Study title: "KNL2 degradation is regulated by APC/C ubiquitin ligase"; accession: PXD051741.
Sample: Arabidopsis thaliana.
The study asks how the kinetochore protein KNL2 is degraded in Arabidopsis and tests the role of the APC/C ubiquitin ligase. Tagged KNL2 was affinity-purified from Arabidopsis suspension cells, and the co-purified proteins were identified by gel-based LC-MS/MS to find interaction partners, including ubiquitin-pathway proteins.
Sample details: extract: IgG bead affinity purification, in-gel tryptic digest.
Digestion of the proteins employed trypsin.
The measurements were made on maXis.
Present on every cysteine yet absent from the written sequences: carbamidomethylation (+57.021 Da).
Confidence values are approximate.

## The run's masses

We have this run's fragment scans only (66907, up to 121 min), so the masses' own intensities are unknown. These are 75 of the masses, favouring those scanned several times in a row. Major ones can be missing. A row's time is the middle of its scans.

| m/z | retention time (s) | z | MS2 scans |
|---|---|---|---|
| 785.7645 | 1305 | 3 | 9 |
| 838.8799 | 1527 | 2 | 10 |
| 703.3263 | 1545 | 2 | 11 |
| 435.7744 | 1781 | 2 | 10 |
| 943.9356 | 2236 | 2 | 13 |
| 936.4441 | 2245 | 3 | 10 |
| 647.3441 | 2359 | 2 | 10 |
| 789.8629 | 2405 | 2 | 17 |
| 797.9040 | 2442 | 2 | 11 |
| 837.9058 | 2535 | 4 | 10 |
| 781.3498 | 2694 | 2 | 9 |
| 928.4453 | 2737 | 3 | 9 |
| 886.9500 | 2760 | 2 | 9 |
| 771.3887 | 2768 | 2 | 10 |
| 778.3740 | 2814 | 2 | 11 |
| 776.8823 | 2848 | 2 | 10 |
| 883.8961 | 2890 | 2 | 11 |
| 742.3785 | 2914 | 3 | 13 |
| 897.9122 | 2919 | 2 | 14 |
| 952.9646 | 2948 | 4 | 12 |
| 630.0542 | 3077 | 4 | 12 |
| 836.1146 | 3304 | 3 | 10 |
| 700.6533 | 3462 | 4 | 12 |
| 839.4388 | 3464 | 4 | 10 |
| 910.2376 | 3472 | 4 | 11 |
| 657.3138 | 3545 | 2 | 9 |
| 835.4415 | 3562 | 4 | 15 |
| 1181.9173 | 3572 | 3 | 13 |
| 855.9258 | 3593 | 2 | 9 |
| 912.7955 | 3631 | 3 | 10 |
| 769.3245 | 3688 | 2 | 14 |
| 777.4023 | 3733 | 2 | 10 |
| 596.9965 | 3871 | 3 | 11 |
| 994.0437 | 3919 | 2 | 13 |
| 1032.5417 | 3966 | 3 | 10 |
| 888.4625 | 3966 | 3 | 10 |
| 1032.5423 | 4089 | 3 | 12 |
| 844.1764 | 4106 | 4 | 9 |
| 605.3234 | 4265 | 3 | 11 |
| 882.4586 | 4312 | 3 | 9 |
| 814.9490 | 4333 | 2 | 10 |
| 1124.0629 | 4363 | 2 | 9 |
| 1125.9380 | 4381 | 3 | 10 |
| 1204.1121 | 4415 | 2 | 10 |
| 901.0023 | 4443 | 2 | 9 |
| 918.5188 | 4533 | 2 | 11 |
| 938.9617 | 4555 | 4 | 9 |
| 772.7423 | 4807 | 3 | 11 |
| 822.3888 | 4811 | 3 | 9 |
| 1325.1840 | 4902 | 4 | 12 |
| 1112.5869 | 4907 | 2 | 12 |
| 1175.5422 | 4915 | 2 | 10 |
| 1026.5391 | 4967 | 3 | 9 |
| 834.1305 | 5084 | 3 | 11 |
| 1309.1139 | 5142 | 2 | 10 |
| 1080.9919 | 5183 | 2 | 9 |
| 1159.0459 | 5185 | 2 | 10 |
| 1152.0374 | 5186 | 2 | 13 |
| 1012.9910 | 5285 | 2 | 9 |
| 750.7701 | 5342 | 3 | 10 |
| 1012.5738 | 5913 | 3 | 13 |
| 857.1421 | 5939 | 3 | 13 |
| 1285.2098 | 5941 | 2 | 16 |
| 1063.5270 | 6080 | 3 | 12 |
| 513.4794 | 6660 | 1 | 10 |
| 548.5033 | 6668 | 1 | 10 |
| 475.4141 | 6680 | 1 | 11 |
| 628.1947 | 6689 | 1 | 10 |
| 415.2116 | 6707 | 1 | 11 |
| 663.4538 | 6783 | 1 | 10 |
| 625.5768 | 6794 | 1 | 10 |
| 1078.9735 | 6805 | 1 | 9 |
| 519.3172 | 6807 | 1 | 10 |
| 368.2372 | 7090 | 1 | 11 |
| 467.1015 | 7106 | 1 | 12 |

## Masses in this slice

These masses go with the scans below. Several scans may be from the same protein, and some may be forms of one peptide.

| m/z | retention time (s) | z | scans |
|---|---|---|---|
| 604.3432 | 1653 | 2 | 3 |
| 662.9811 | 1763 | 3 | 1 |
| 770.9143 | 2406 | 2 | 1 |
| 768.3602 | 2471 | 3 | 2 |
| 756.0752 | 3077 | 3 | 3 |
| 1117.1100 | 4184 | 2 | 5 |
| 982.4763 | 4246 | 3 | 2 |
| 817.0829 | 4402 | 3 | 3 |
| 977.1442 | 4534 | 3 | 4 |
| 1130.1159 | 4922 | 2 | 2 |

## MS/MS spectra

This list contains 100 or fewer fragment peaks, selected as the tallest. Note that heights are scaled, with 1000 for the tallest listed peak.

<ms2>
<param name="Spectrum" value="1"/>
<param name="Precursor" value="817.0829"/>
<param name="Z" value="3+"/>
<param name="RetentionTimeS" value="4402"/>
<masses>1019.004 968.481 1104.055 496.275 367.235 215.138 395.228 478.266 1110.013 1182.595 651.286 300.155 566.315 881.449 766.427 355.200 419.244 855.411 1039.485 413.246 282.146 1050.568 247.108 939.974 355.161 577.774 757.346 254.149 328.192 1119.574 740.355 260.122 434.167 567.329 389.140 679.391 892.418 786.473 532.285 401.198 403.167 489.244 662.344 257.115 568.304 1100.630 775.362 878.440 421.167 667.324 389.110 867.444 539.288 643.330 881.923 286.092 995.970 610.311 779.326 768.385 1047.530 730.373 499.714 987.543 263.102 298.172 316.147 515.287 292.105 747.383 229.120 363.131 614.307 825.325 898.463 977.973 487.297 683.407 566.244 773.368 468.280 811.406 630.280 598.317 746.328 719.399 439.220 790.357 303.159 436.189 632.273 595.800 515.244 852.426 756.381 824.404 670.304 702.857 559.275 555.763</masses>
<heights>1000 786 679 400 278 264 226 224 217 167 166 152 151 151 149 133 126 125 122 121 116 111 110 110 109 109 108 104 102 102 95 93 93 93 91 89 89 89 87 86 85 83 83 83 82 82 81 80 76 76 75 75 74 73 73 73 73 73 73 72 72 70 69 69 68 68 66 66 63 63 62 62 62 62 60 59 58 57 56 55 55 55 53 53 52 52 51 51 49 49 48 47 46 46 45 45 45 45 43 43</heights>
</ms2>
Suggested sequence: EIGLTGGNIFHGAMGLDSLFLMR
Chance of being right: 99%
Alternative assignments: -
Fragment matches:
419.24: y(3)
566.32: y(4)
679.39: y(5)
766.43: y(6)
881.45: y(7)
1182.60: y(10)
939.97: y(17)²⁺
968.48: y(18)²⁺
1019.00: y(19)²⁺
1104.06: y(21)²⁺
300.16: b(3)
413.25: b(4)
282.15: b(3)-H2O
395.23: b(4)-H2O
496.28: b(5)-H2O
610.31: b(7)-H2O
215.14: a(2)
811.41: precursor-NH3³⁺

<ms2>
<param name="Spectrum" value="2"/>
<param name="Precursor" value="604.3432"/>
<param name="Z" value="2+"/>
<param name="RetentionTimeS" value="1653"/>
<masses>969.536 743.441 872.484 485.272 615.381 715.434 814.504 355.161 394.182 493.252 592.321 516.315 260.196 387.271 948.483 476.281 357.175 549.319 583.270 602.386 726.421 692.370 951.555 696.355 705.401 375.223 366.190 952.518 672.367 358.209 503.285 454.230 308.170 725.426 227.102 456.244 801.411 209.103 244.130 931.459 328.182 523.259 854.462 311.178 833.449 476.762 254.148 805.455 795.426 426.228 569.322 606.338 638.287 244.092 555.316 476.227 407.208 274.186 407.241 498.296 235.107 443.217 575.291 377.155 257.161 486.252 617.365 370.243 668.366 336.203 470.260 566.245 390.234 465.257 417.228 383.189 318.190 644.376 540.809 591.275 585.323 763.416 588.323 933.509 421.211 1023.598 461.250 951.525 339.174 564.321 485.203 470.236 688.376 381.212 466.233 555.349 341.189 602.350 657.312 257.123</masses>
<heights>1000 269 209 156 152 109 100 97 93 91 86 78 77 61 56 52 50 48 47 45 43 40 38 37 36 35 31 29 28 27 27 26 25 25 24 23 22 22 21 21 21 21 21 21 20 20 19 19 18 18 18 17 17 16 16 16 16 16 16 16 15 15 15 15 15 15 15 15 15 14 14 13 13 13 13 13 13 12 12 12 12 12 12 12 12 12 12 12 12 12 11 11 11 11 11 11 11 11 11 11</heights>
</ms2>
Suggested sequence: NAAHVVLQDLK
Chance of being right: 99%
Alternative assignments: -
Fragment matches:
260.20: y(2)
375.22: y(3)
503.29: y(4)
715.43: y(6)
814.50: y(7)
951.56: y(8)
476.28: y(8)²⁺
257.12: b(3)
394.18: b(4)
493.25: b(5)
592.32: b(6)
705.40: b(7)
833.45: b(8)
417.23: b(8)²⁺
948.48: b(9)
485.27: y(4)-H2O
486.25: y(4)-NH3
377.16: b(4)-NH3
476.23: b(5)-NH3
575.29: b(6)-NH3
688.38: b(7)-NH3
931.46: b(9)-NH3
466.23: b(9)-NH3²⁺
366.19: a(4)
465.26: a(5)
564.32: a(6)
308.17: int(AHV)
336.20: int(HVV)
357.18: int(LQD)
407.24: int(AHVV)
456.24: int(VLQD)
470.26: int(LQDL)

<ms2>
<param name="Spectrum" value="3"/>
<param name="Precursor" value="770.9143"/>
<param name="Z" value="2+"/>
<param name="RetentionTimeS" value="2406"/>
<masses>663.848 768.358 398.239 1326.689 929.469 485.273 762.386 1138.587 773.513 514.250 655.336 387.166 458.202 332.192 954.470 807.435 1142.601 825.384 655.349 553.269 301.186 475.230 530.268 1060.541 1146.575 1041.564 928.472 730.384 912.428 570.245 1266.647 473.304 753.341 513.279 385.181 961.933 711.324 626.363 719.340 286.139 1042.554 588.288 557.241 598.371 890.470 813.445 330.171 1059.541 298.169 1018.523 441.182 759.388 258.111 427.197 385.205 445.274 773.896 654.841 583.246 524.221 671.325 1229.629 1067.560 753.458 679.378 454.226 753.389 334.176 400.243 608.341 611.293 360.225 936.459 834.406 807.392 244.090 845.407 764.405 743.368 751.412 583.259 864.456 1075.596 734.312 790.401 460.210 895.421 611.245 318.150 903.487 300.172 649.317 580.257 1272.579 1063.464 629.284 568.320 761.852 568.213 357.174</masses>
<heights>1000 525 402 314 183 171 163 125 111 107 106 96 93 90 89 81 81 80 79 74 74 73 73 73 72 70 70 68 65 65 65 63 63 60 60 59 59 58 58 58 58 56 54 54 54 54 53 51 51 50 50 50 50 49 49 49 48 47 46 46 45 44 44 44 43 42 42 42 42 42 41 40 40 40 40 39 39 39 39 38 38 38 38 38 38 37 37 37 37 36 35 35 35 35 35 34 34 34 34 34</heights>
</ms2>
Suggested sequence: TIPSTLDNTISPPGK
Chance of being right: 99%
Alternative assignments: -
Fragment matches:
301.19: y(3)
398.24: y(4)
485.27: y(5)
813.45: y(8)
928.47: y(9)
1041.56: y(10)
1142.60: y(11)
1229.63: y(12)
1326.69: y(13)
663.85: y(13)²⁺
654.84: y(13)-H2O²⁺
655.34: y(13)-NH3²⁺
286.14: int(PST)
514.25: int(PSTLD)

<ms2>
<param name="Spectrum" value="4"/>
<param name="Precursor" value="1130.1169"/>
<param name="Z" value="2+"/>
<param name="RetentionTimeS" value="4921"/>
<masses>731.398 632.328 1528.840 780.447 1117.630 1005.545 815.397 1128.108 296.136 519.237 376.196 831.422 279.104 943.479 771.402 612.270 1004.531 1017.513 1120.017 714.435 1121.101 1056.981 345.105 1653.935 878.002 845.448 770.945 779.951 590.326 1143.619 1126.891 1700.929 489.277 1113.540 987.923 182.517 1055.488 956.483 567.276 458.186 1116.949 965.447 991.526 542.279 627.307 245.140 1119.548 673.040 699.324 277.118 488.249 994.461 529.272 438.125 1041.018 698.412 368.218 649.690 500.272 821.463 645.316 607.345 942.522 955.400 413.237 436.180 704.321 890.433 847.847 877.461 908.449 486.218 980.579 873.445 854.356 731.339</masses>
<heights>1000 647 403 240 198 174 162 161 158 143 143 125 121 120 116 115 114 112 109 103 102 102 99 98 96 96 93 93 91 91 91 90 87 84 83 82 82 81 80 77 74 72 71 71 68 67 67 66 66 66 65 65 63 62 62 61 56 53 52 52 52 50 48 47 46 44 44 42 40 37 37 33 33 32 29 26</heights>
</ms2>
Suggested sequence: [Delta:H(2)C(2)]-TYVELVPTNVLPENFVSAIK
Chance of being right: 40%
Alternative assignments: -
Fragment matches:
1004.53: y(9)
1117.63: y(10)
1528.84: y(14)
519.24: b(4)
632.33: b(5)
731.40: b(6)
1121.10: precursor-H2O²⁺

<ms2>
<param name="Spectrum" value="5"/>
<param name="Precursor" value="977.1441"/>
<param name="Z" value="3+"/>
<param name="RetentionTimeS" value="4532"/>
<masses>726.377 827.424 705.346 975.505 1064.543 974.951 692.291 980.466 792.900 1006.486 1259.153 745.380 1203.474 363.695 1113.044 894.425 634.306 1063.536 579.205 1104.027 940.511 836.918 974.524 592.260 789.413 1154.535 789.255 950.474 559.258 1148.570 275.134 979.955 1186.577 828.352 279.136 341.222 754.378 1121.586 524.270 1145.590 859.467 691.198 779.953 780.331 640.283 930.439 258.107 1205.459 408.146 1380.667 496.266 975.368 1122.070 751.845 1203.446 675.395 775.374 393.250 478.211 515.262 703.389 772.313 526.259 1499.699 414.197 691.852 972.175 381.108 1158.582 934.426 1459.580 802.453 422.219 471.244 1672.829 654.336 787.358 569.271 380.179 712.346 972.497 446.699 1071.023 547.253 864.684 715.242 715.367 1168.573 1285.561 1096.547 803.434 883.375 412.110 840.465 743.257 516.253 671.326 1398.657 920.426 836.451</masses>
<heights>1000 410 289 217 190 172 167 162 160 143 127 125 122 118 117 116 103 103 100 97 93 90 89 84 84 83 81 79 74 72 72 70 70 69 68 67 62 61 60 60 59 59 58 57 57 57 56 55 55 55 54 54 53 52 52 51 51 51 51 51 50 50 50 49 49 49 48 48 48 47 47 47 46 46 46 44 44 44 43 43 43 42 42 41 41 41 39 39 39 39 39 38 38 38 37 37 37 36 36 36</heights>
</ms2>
Suggested sequence: LIDEYAPGFSSSIISYDMLTPPDLER
Chance of being right: 90%
Alternative assignments: -
Fragment matches:
726.38: y(6)
363.70: y(6)²⁺
827.42: y(7)
940.51: y(8)
1186.58: y(10)
775.37: y(13)²⁺
1113.04: y(20)²⁺
1148.57: y(21)²⁺
471.24: b(4)
634.31: b(5)
705.35: b(6)
1006.49: b(9)
1380.67: b(13)
1168.57: y(10)-H2O
1104.03: y(20)-H2O²⁺

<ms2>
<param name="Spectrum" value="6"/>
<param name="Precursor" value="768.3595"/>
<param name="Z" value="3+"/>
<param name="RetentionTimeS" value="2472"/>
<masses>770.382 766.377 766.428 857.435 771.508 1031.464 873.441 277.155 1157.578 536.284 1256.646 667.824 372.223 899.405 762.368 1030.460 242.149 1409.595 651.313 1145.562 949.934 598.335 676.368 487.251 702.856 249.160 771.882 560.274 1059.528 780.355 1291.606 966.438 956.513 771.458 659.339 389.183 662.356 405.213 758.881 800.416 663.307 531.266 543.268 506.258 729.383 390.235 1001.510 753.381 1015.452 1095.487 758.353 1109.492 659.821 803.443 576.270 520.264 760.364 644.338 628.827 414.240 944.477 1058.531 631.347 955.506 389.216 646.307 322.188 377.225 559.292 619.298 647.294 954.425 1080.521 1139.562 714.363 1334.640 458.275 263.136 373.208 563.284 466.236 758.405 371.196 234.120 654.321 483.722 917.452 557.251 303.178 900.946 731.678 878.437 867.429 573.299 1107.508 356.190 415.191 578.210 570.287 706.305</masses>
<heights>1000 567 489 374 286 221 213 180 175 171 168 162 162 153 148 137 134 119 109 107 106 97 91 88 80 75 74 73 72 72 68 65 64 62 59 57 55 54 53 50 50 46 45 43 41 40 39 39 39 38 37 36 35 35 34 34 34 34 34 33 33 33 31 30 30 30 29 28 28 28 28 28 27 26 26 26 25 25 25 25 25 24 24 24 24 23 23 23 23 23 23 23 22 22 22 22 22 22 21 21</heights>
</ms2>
Suggested sequence: IQYTPYKPSDGSWEDPTYR
Chance of being right: 99%
Alternative assignments: -
Fragment matches:
536.28: y(4)
651.31: y(5)
780.36: y(6)
966.44: y(7)
483.72: y(7)²⁺
1409.60: y(12)
899.41: y(15)²⁺
949.93: y(16)²⁺
1031.46: y(17)²⁺
1095.49: y(18)²⁺
242.15: b(2)
405.21: b(3)
506.26: b(4)
766.38: b(6)
762.37: b(13)²⁺
531.27: b(9)-NH3²⁺
377.23: a(3)
389.22: int(PYK)

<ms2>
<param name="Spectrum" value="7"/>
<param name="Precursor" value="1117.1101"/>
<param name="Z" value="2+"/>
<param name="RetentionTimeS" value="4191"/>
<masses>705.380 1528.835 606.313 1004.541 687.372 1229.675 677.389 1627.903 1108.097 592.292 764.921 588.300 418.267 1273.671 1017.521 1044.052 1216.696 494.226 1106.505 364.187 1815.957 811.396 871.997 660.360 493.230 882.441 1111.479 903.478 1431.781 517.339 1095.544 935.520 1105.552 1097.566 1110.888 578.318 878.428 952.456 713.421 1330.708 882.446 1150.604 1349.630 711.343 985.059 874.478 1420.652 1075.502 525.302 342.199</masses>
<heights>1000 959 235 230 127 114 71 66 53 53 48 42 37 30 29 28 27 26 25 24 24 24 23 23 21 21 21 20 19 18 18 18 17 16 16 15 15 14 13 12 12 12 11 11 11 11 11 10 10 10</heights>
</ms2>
Suggested sequence: TYVELVPTNVLPENFVSAIK
Chance of being right: 99%
Alternative assignments: -
Fragment matches:
418.27: y(4)
517.34: y(5)
1004.54: y(9)
1216.70: y(11)
1431.78: y(13)
1528.84: y(14)
764.92: y(14)²⁺
1627.90: y(15)
935.52: y(17)²⁺
985.06: y(18)²⁺
364.19: b(3)
493.23: b(4)
606.31: b(5)
705.38: b(6)
903.48: b(8)
1017.52: b(9)
1229.68: b(11)
1815.96: b(16)
588.30: b(5)-H2O
687.37: b(6)-H2O
578.32: a(5)
677.39: a(6)
1108.10: precursor-H2O²⁺
342.20: int(VEL)
525.30: int(PTNVL)

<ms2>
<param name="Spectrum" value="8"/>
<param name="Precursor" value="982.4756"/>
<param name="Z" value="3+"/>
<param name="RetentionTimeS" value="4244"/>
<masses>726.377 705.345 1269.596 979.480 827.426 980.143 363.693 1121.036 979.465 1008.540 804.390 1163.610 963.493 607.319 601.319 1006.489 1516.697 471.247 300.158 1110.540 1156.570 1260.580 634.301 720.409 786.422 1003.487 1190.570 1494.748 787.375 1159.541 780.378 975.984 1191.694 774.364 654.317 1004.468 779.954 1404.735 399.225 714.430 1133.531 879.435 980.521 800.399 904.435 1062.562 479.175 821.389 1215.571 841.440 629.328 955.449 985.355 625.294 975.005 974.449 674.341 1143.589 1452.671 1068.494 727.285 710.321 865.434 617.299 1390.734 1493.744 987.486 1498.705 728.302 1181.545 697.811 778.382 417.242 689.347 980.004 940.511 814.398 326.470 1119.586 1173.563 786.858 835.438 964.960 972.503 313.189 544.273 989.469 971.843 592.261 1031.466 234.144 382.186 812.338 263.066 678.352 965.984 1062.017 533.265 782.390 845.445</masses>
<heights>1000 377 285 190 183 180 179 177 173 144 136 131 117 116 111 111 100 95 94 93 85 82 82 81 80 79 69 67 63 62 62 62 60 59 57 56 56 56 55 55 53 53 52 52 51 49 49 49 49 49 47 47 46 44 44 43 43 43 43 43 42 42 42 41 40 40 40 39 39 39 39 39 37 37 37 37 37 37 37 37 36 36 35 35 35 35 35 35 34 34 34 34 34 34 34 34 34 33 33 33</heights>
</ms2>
Relative to scan 5, this peptide measures about 15.99 Da heavier. Shared peaks include scan 5's b(4), b(5), b(6), b(9), y(6), y(6)²⁺, y(7) and y(8). Moved by the same mass, divided by the ion's charge: scan 5's y(20)²⁺ to 1121.04, y(21)²⁺ to 1156.57.
Suggested sequence: LIDEYAPGFSSSIISYDM[Oxidation]LTPPDLER
Chance of being right: 90%
Alternative assignments: -
Fragment matches:
417.24: y(3)
629.33: y(5)
726.38: y(6)
363.69: y(6)²⁺
827.43: y(7)
940.51: y(8)
544.27: y(9)²⁺
1452.67: y(12)
1121.04: y(20)²⁺
1156.57: y(21)²⁺
471.25: b(4)
634.30: b(5)
705.35: b(6)
1006.49: b(9)
1493.74: b(14)
774.36: y(13)-H2O²⁺
479.18: int(DEYA)
1494.75: b(14) iso1

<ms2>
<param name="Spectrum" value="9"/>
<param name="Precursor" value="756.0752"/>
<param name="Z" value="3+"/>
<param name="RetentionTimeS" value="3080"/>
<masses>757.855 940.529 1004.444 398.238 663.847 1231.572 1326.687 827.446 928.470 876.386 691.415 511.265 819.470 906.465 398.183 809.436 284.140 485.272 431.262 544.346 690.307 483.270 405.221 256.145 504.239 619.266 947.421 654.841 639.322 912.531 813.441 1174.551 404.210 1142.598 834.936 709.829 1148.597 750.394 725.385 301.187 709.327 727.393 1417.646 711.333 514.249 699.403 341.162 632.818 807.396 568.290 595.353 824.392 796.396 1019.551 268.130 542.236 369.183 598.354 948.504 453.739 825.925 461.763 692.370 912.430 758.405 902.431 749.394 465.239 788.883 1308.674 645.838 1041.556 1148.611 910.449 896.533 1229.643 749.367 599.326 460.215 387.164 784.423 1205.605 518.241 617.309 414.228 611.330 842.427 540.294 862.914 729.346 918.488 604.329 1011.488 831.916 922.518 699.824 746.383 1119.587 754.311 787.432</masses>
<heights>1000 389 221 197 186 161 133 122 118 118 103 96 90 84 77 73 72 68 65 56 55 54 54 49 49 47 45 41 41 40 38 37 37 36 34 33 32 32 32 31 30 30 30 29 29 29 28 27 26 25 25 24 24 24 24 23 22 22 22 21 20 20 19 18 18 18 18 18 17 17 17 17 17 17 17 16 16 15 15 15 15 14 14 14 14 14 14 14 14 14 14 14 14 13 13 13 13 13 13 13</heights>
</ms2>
Relative to scan 3, this peptide measures about 725.39 Da heavier. The peaks in common include scan 3's y(5), y(8), y(9), y(10), y(11), y(12), y(13) and y(13)²⁺.
Suggested sequence: RPVIEMTIPSTLDNTISPPGK
Chance of being right: 99%
Alternative assignments: -
Fragment matches:
301.19: y(3)
398.24: y(4)
485.27: y(5)
598.35: y(6)
699.40: y(7)
813.44: y(8)
928.47: y(9)
1041.56: y(10)
1142.60: y(11)
1229.64: y(12)
1326.69: y(13)
663.85: y(13)²⁺
595.35: b(5)
827.45: b(7)
414.23: b(7)²⁺
940.53: b(8)
727.39: b(13)²⁺
784.42: b(14)²⁺
834.94: b(15)²⁺
910.45: y(9)-H2O
1308.67: y(13)-H2O
654.84: y(13)-H2O²⁺
948.50: y(18)-H2O²⁺
809.44: b(7)-H2O
405.22: b(7)-H2O²⁺
922.52: b(8)-H2O
461.76: b(8)-H2O²⁺
604.33: b(11)-H2O²⁺
825.93: b(15)-H2O²⁺
912.53: a(8)
750.39: precursor-NH3³⁺
514.25: int(PSTLD)

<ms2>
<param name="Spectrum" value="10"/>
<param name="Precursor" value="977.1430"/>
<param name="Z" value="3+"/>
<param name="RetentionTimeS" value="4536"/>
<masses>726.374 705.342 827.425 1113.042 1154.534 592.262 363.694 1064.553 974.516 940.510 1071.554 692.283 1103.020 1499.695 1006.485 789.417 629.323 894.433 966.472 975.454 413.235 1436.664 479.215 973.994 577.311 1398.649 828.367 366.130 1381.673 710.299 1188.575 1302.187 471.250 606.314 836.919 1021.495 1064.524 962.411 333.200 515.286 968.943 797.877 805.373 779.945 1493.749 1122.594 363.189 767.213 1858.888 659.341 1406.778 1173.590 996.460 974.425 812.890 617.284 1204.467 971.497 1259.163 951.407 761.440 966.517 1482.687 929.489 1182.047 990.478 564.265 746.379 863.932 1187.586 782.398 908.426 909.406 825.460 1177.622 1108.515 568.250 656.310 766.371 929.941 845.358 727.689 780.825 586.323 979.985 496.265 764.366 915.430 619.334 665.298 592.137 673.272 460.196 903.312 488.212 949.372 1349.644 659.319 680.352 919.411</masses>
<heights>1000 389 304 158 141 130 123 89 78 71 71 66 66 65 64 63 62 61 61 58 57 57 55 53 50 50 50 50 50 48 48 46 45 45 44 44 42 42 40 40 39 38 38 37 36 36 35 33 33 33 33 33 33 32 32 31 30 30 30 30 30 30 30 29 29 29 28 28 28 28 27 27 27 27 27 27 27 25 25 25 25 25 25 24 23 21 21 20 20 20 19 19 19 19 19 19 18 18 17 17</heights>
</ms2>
The same precursor as scan 5 and at about the same time. Shared peaks include scan 5's b(4), b(6), b(9), y(6), y(6)²⁺, y(7), y(8) and y(20)²⁺.
Suggested sequence: LIDEYAPGFSSSIISYDMLTPPDLER
Chance of being right: 90%
Alternative assignments: -
Fragment matches:
629.32: y(5)
726.37: y(6)
363.69: y(6)²⁺
827.43: y(7)
940.51: y(8)
1071.55: y(9)
1349.64: y(11)
1436.66: y(12)
1064.52: y(19)²⁺
1113.04: y(20)²⁺
471.25: b(4)
705.34: b(6)
1006.49: b(9)
1493.75: b(14)
1858.89: b(17)
766.37: y(13)-H2O²⁺
366.13: int(SYD)
479.22: int(ISYD)

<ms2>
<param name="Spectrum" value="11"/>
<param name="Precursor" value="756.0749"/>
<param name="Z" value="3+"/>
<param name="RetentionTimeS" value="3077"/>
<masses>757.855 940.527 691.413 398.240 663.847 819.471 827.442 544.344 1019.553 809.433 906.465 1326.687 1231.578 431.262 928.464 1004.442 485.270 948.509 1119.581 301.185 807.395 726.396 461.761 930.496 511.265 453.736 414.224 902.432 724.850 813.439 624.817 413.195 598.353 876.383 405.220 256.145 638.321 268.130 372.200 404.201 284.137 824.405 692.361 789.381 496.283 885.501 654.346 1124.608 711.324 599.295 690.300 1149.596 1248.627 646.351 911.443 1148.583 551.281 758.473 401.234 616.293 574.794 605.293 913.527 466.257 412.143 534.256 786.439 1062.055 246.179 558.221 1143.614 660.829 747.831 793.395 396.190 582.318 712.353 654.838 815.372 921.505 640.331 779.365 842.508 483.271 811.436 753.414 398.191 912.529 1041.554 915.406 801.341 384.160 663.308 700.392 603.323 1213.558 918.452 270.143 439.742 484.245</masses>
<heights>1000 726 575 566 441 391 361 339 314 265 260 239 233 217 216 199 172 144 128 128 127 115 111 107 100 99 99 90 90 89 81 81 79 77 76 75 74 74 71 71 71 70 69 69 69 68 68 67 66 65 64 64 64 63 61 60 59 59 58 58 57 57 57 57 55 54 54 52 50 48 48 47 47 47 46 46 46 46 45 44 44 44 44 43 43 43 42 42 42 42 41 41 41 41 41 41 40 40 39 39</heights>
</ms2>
The same precursor as scan 9 and at about the same time. Shared peaks include that scan's y(4), y(5), y(6), y(8), y(9), y(10), y(13) and y(13)²⁺.
Suggested sequence: RPVIEMTIPSTLDNTISPPGK
Chance of being right: 99%
Alternative assignments: -
Fragment matches:
301.19: y(3)
398.24: y(4)
485.27: y(5)
598.35: y(6)
813.44: y(8)
928.46: y(9)
1041.55: y(10)
1326.69: y(13)
663.85: y(13)²⁺
726.40: b(6)
827.44: b(7)
414.22: b(7)²⁺
940.53: b(8)
1124.61: b(10)
911.44: y(9)-NH3
654.84: y(13)-H2O²⁺
809.43: b(7)-H2O
405.22: b(7)-H2O²⁺
461.76: b(8)-H2O²⁺
912.53: a(8)

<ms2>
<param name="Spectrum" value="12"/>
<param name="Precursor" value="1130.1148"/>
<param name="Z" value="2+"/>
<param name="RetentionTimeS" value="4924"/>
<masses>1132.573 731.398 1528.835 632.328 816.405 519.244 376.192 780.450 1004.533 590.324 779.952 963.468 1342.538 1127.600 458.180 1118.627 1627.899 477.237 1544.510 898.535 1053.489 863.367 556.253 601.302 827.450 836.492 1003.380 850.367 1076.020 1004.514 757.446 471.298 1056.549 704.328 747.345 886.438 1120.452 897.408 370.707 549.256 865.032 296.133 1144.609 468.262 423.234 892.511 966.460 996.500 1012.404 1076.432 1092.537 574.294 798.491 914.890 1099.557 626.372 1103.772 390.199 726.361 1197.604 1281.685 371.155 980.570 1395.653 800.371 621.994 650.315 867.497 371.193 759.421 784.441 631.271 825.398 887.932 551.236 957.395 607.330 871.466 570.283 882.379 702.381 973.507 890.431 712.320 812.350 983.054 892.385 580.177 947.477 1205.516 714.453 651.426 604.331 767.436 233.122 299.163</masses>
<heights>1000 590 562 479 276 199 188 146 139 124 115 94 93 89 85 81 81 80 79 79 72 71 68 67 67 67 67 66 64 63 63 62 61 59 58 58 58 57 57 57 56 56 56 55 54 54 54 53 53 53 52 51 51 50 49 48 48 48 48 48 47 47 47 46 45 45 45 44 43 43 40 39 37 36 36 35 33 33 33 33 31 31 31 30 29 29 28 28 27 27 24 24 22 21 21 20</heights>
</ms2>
Suggested sequence: no peptide assigned

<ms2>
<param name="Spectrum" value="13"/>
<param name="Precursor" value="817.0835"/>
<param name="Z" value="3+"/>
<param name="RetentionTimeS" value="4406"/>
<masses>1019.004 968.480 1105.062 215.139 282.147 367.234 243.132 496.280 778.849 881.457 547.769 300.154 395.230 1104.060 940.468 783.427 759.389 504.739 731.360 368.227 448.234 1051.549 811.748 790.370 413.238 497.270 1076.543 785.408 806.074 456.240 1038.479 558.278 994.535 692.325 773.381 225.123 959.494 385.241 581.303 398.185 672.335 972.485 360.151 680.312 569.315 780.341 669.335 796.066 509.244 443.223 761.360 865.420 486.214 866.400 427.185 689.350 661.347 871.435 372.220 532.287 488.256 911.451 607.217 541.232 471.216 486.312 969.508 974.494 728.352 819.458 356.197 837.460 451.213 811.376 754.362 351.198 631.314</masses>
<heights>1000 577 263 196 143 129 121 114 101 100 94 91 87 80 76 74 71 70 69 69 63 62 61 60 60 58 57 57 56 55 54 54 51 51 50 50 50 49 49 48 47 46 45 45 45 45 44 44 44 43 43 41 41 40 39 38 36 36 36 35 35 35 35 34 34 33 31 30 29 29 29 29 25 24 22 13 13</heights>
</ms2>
The same precursor as scan 1 and at about the same time. Shared peaks include scan 1's b(3), b(4), y(7), y(18)²⁺, y(19)²⁺ and y(21)²⁺.
Suggested sequence: EIGLTGGNIFHGAMGLDSLFLMR
Chance of being right: 90%
Alternative assignments: -
Fragment matches:
881.46: y(7)
994.54: y(8)
1051.55: y(9)
911.45: y(16)²⁺
968.48: y(18)²⁺
1019.00: y(19)²⁺
1104.06: y(21)²⁺
243.13: b(2)
300.15: b(3)
413.24: b(4)
728.35: b(15)²⁺
225.12: b(2)-H2O
282.15: b(3)-H2O
395.23: b(4)-H2O
496.28: b(5)-H2O
215.14: a(2)
385.24: a(4)

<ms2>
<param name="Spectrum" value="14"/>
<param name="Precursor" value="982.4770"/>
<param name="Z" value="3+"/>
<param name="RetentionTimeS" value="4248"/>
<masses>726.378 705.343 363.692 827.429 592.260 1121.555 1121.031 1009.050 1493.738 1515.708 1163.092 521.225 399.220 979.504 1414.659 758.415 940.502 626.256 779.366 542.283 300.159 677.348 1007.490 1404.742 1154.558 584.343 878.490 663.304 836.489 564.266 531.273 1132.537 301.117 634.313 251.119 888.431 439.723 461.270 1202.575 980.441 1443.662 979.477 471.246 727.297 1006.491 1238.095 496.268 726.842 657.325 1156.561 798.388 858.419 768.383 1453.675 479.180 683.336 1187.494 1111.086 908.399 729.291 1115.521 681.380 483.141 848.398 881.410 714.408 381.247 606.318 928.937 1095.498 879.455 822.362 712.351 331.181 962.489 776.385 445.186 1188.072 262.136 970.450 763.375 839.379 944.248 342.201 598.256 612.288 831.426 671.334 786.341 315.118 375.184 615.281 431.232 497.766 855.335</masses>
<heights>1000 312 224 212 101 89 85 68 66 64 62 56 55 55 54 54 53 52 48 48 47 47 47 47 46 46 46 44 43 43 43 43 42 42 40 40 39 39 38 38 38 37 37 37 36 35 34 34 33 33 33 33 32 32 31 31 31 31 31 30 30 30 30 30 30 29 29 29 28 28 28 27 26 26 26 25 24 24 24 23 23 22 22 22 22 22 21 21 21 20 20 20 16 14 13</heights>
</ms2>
The same precursor as scan 8 and at about the same time. Shared peaks include scan 8's b(9), b(14), y(6), y(6)²⁺, y(7), y(8), y(20)²⁺ and y(21)²⁺.
Suggested sequence: LIDEYAPGFSSSIISYDM[Oxidation]LTPPDLER
Chance of being right: 90%
Alternative assignments: -
Fragment matches:
726.38: y(6)
363.69: y(6)²⁺
827.43: y(7)
940.50: y(8)
1202.58: y(10)
726.84: y(12)²⁺
1121.03: y(20)²⁺
1156.56: y(21)²⁺
1238.10: y(22)²⁺
342.20: b(3)
471.25: b(4)
634.31: b(5)
705.34: b(6)
1006.49: b(9)
1493.74: b(14)
606.32: a(5)
677.35: a(6)
479.18: int(DEYA)
521.23: int(IDEY)

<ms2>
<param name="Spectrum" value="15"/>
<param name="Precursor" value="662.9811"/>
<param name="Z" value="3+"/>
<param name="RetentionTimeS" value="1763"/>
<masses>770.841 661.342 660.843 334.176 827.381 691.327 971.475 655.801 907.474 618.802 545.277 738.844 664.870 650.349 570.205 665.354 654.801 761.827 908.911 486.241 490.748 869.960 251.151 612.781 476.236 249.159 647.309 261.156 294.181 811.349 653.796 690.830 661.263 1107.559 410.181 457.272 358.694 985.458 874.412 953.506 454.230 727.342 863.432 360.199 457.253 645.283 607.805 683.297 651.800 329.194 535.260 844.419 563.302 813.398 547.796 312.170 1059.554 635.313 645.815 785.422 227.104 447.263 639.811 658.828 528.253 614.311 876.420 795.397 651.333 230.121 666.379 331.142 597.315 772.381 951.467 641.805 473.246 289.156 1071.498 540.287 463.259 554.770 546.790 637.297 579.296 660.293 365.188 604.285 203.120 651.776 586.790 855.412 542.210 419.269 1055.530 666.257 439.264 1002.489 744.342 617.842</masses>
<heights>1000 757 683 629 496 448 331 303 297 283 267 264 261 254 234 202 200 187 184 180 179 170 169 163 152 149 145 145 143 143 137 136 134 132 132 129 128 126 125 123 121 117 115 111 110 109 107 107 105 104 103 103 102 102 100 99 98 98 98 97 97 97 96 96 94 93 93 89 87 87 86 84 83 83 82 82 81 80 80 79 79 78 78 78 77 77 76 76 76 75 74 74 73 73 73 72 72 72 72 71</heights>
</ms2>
Suggested sequence: GLYLCGSGAHPGGGVM[Oxidation]GAPGR
Chance of being right: 99%
Alternative assignments: -
Fragment matches:
329.19: y(3)
457.25: y(5)
604.29: y(6)
874.41: y(10)
971.48: y(11)
486.24: y(11)²⁺
554.77: y(12)²⁺
618.80: y(14)²⁺
690.83: y(16)²⁺
770.84: y(17)²⁺
827.38: y(18)²⁺
908.91: y(19)²⁺
334.18: b(3)
447.26: b(4)
312.17: y(3)-NH3
540.29: y(6)-CH4SO
907.47: y(11)-CH4SO
653.80: y(15)-NH3²⁺
658.83: y(16)-CH4SO²⁺
738.84: y(17)-CH4SO²⁺
761.83: y(17)-H2O²⁺
419.27: a(4)
331.14: int(LCG)

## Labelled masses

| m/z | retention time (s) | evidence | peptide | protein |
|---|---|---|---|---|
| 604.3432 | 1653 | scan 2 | NAAHVVLQDLK | Pyridine nucleotide-disulfide oxidoreductase domain-containing protein 2 (A0A654G9F4) |
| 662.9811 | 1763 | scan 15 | GLYLCGSGAHPGGGVM[Oxidation]GAPGR | Pyridine nucleotide-disulfide oxidoreductase domain-containing protein 2 (A0A654G9F4) |
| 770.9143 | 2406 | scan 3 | TIPSTLDNTISPPGK | Pyridine nucleotide-disulfide oxidoreductase domain-containing protein 2 (A0A654G9F4) |
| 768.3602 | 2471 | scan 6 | IQYTPYKPSDGSWEDPTYR | Pyridine nucleotide-disulfide oxidoreductase domain-containing protein 2 (A0A654G9F4) |
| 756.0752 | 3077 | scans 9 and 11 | RPVIEMTIPSTLDNTISPPGK | Pyridine nucleotide-disulfide oxidoreductase domain-containing protein 2 (A0A654G9F4) |
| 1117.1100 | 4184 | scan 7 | TYVELVPTNVLPENFVSAIK | Pyridine nucleotide-disulfide oxidoreductase domain-containing protein 2 (A0A654G9F4) |
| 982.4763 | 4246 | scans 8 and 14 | LIDEYAPGFSSSIISYDM[Oxidation]LTPPDLER | Pyridine nucleotide-disulfide oxidoreductase domain-containing protein 2 (A0A654G9F4) |
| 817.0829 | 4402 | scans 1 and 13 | EIGLTGGNIFHGAMGLDSLFLMR | Pyridine nucleotide-disulfide oxidoreductase domain-containing protein 2 (A0A654G9F4) |
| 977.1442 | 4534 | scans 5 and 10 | LIDEYAPGFSSSIISYDMLTPPDLER | Pyridine nucleotide-disulfide oxidoreductase domain-containing protein 2 (A0A654G9F4) |
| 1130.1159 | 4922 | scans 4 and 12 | [Delta:H(2)C(2)]-TYVELVPTNVLPENFVSAIK (only a guess) | Pyridine nucleotide-disulfide oxidoreductase domain-containing protein 2 (A0A654G9F4), if the peptide is right |

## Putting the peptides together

- Scans 1, 2, 3, 5, 6, 7, 8, 9, 10, 11, 13, 14 and 15: 8 peptides of Pyridine nucleotide-disulfide oxidoreductase domain-containing protein 2 (AN1_LOCUS25204, A0A654G9F4). These scans cover residues 323-342, 406-426, 433-451, 461-509 and 523-554 of its 556 residues. Scan 4 may belong here too.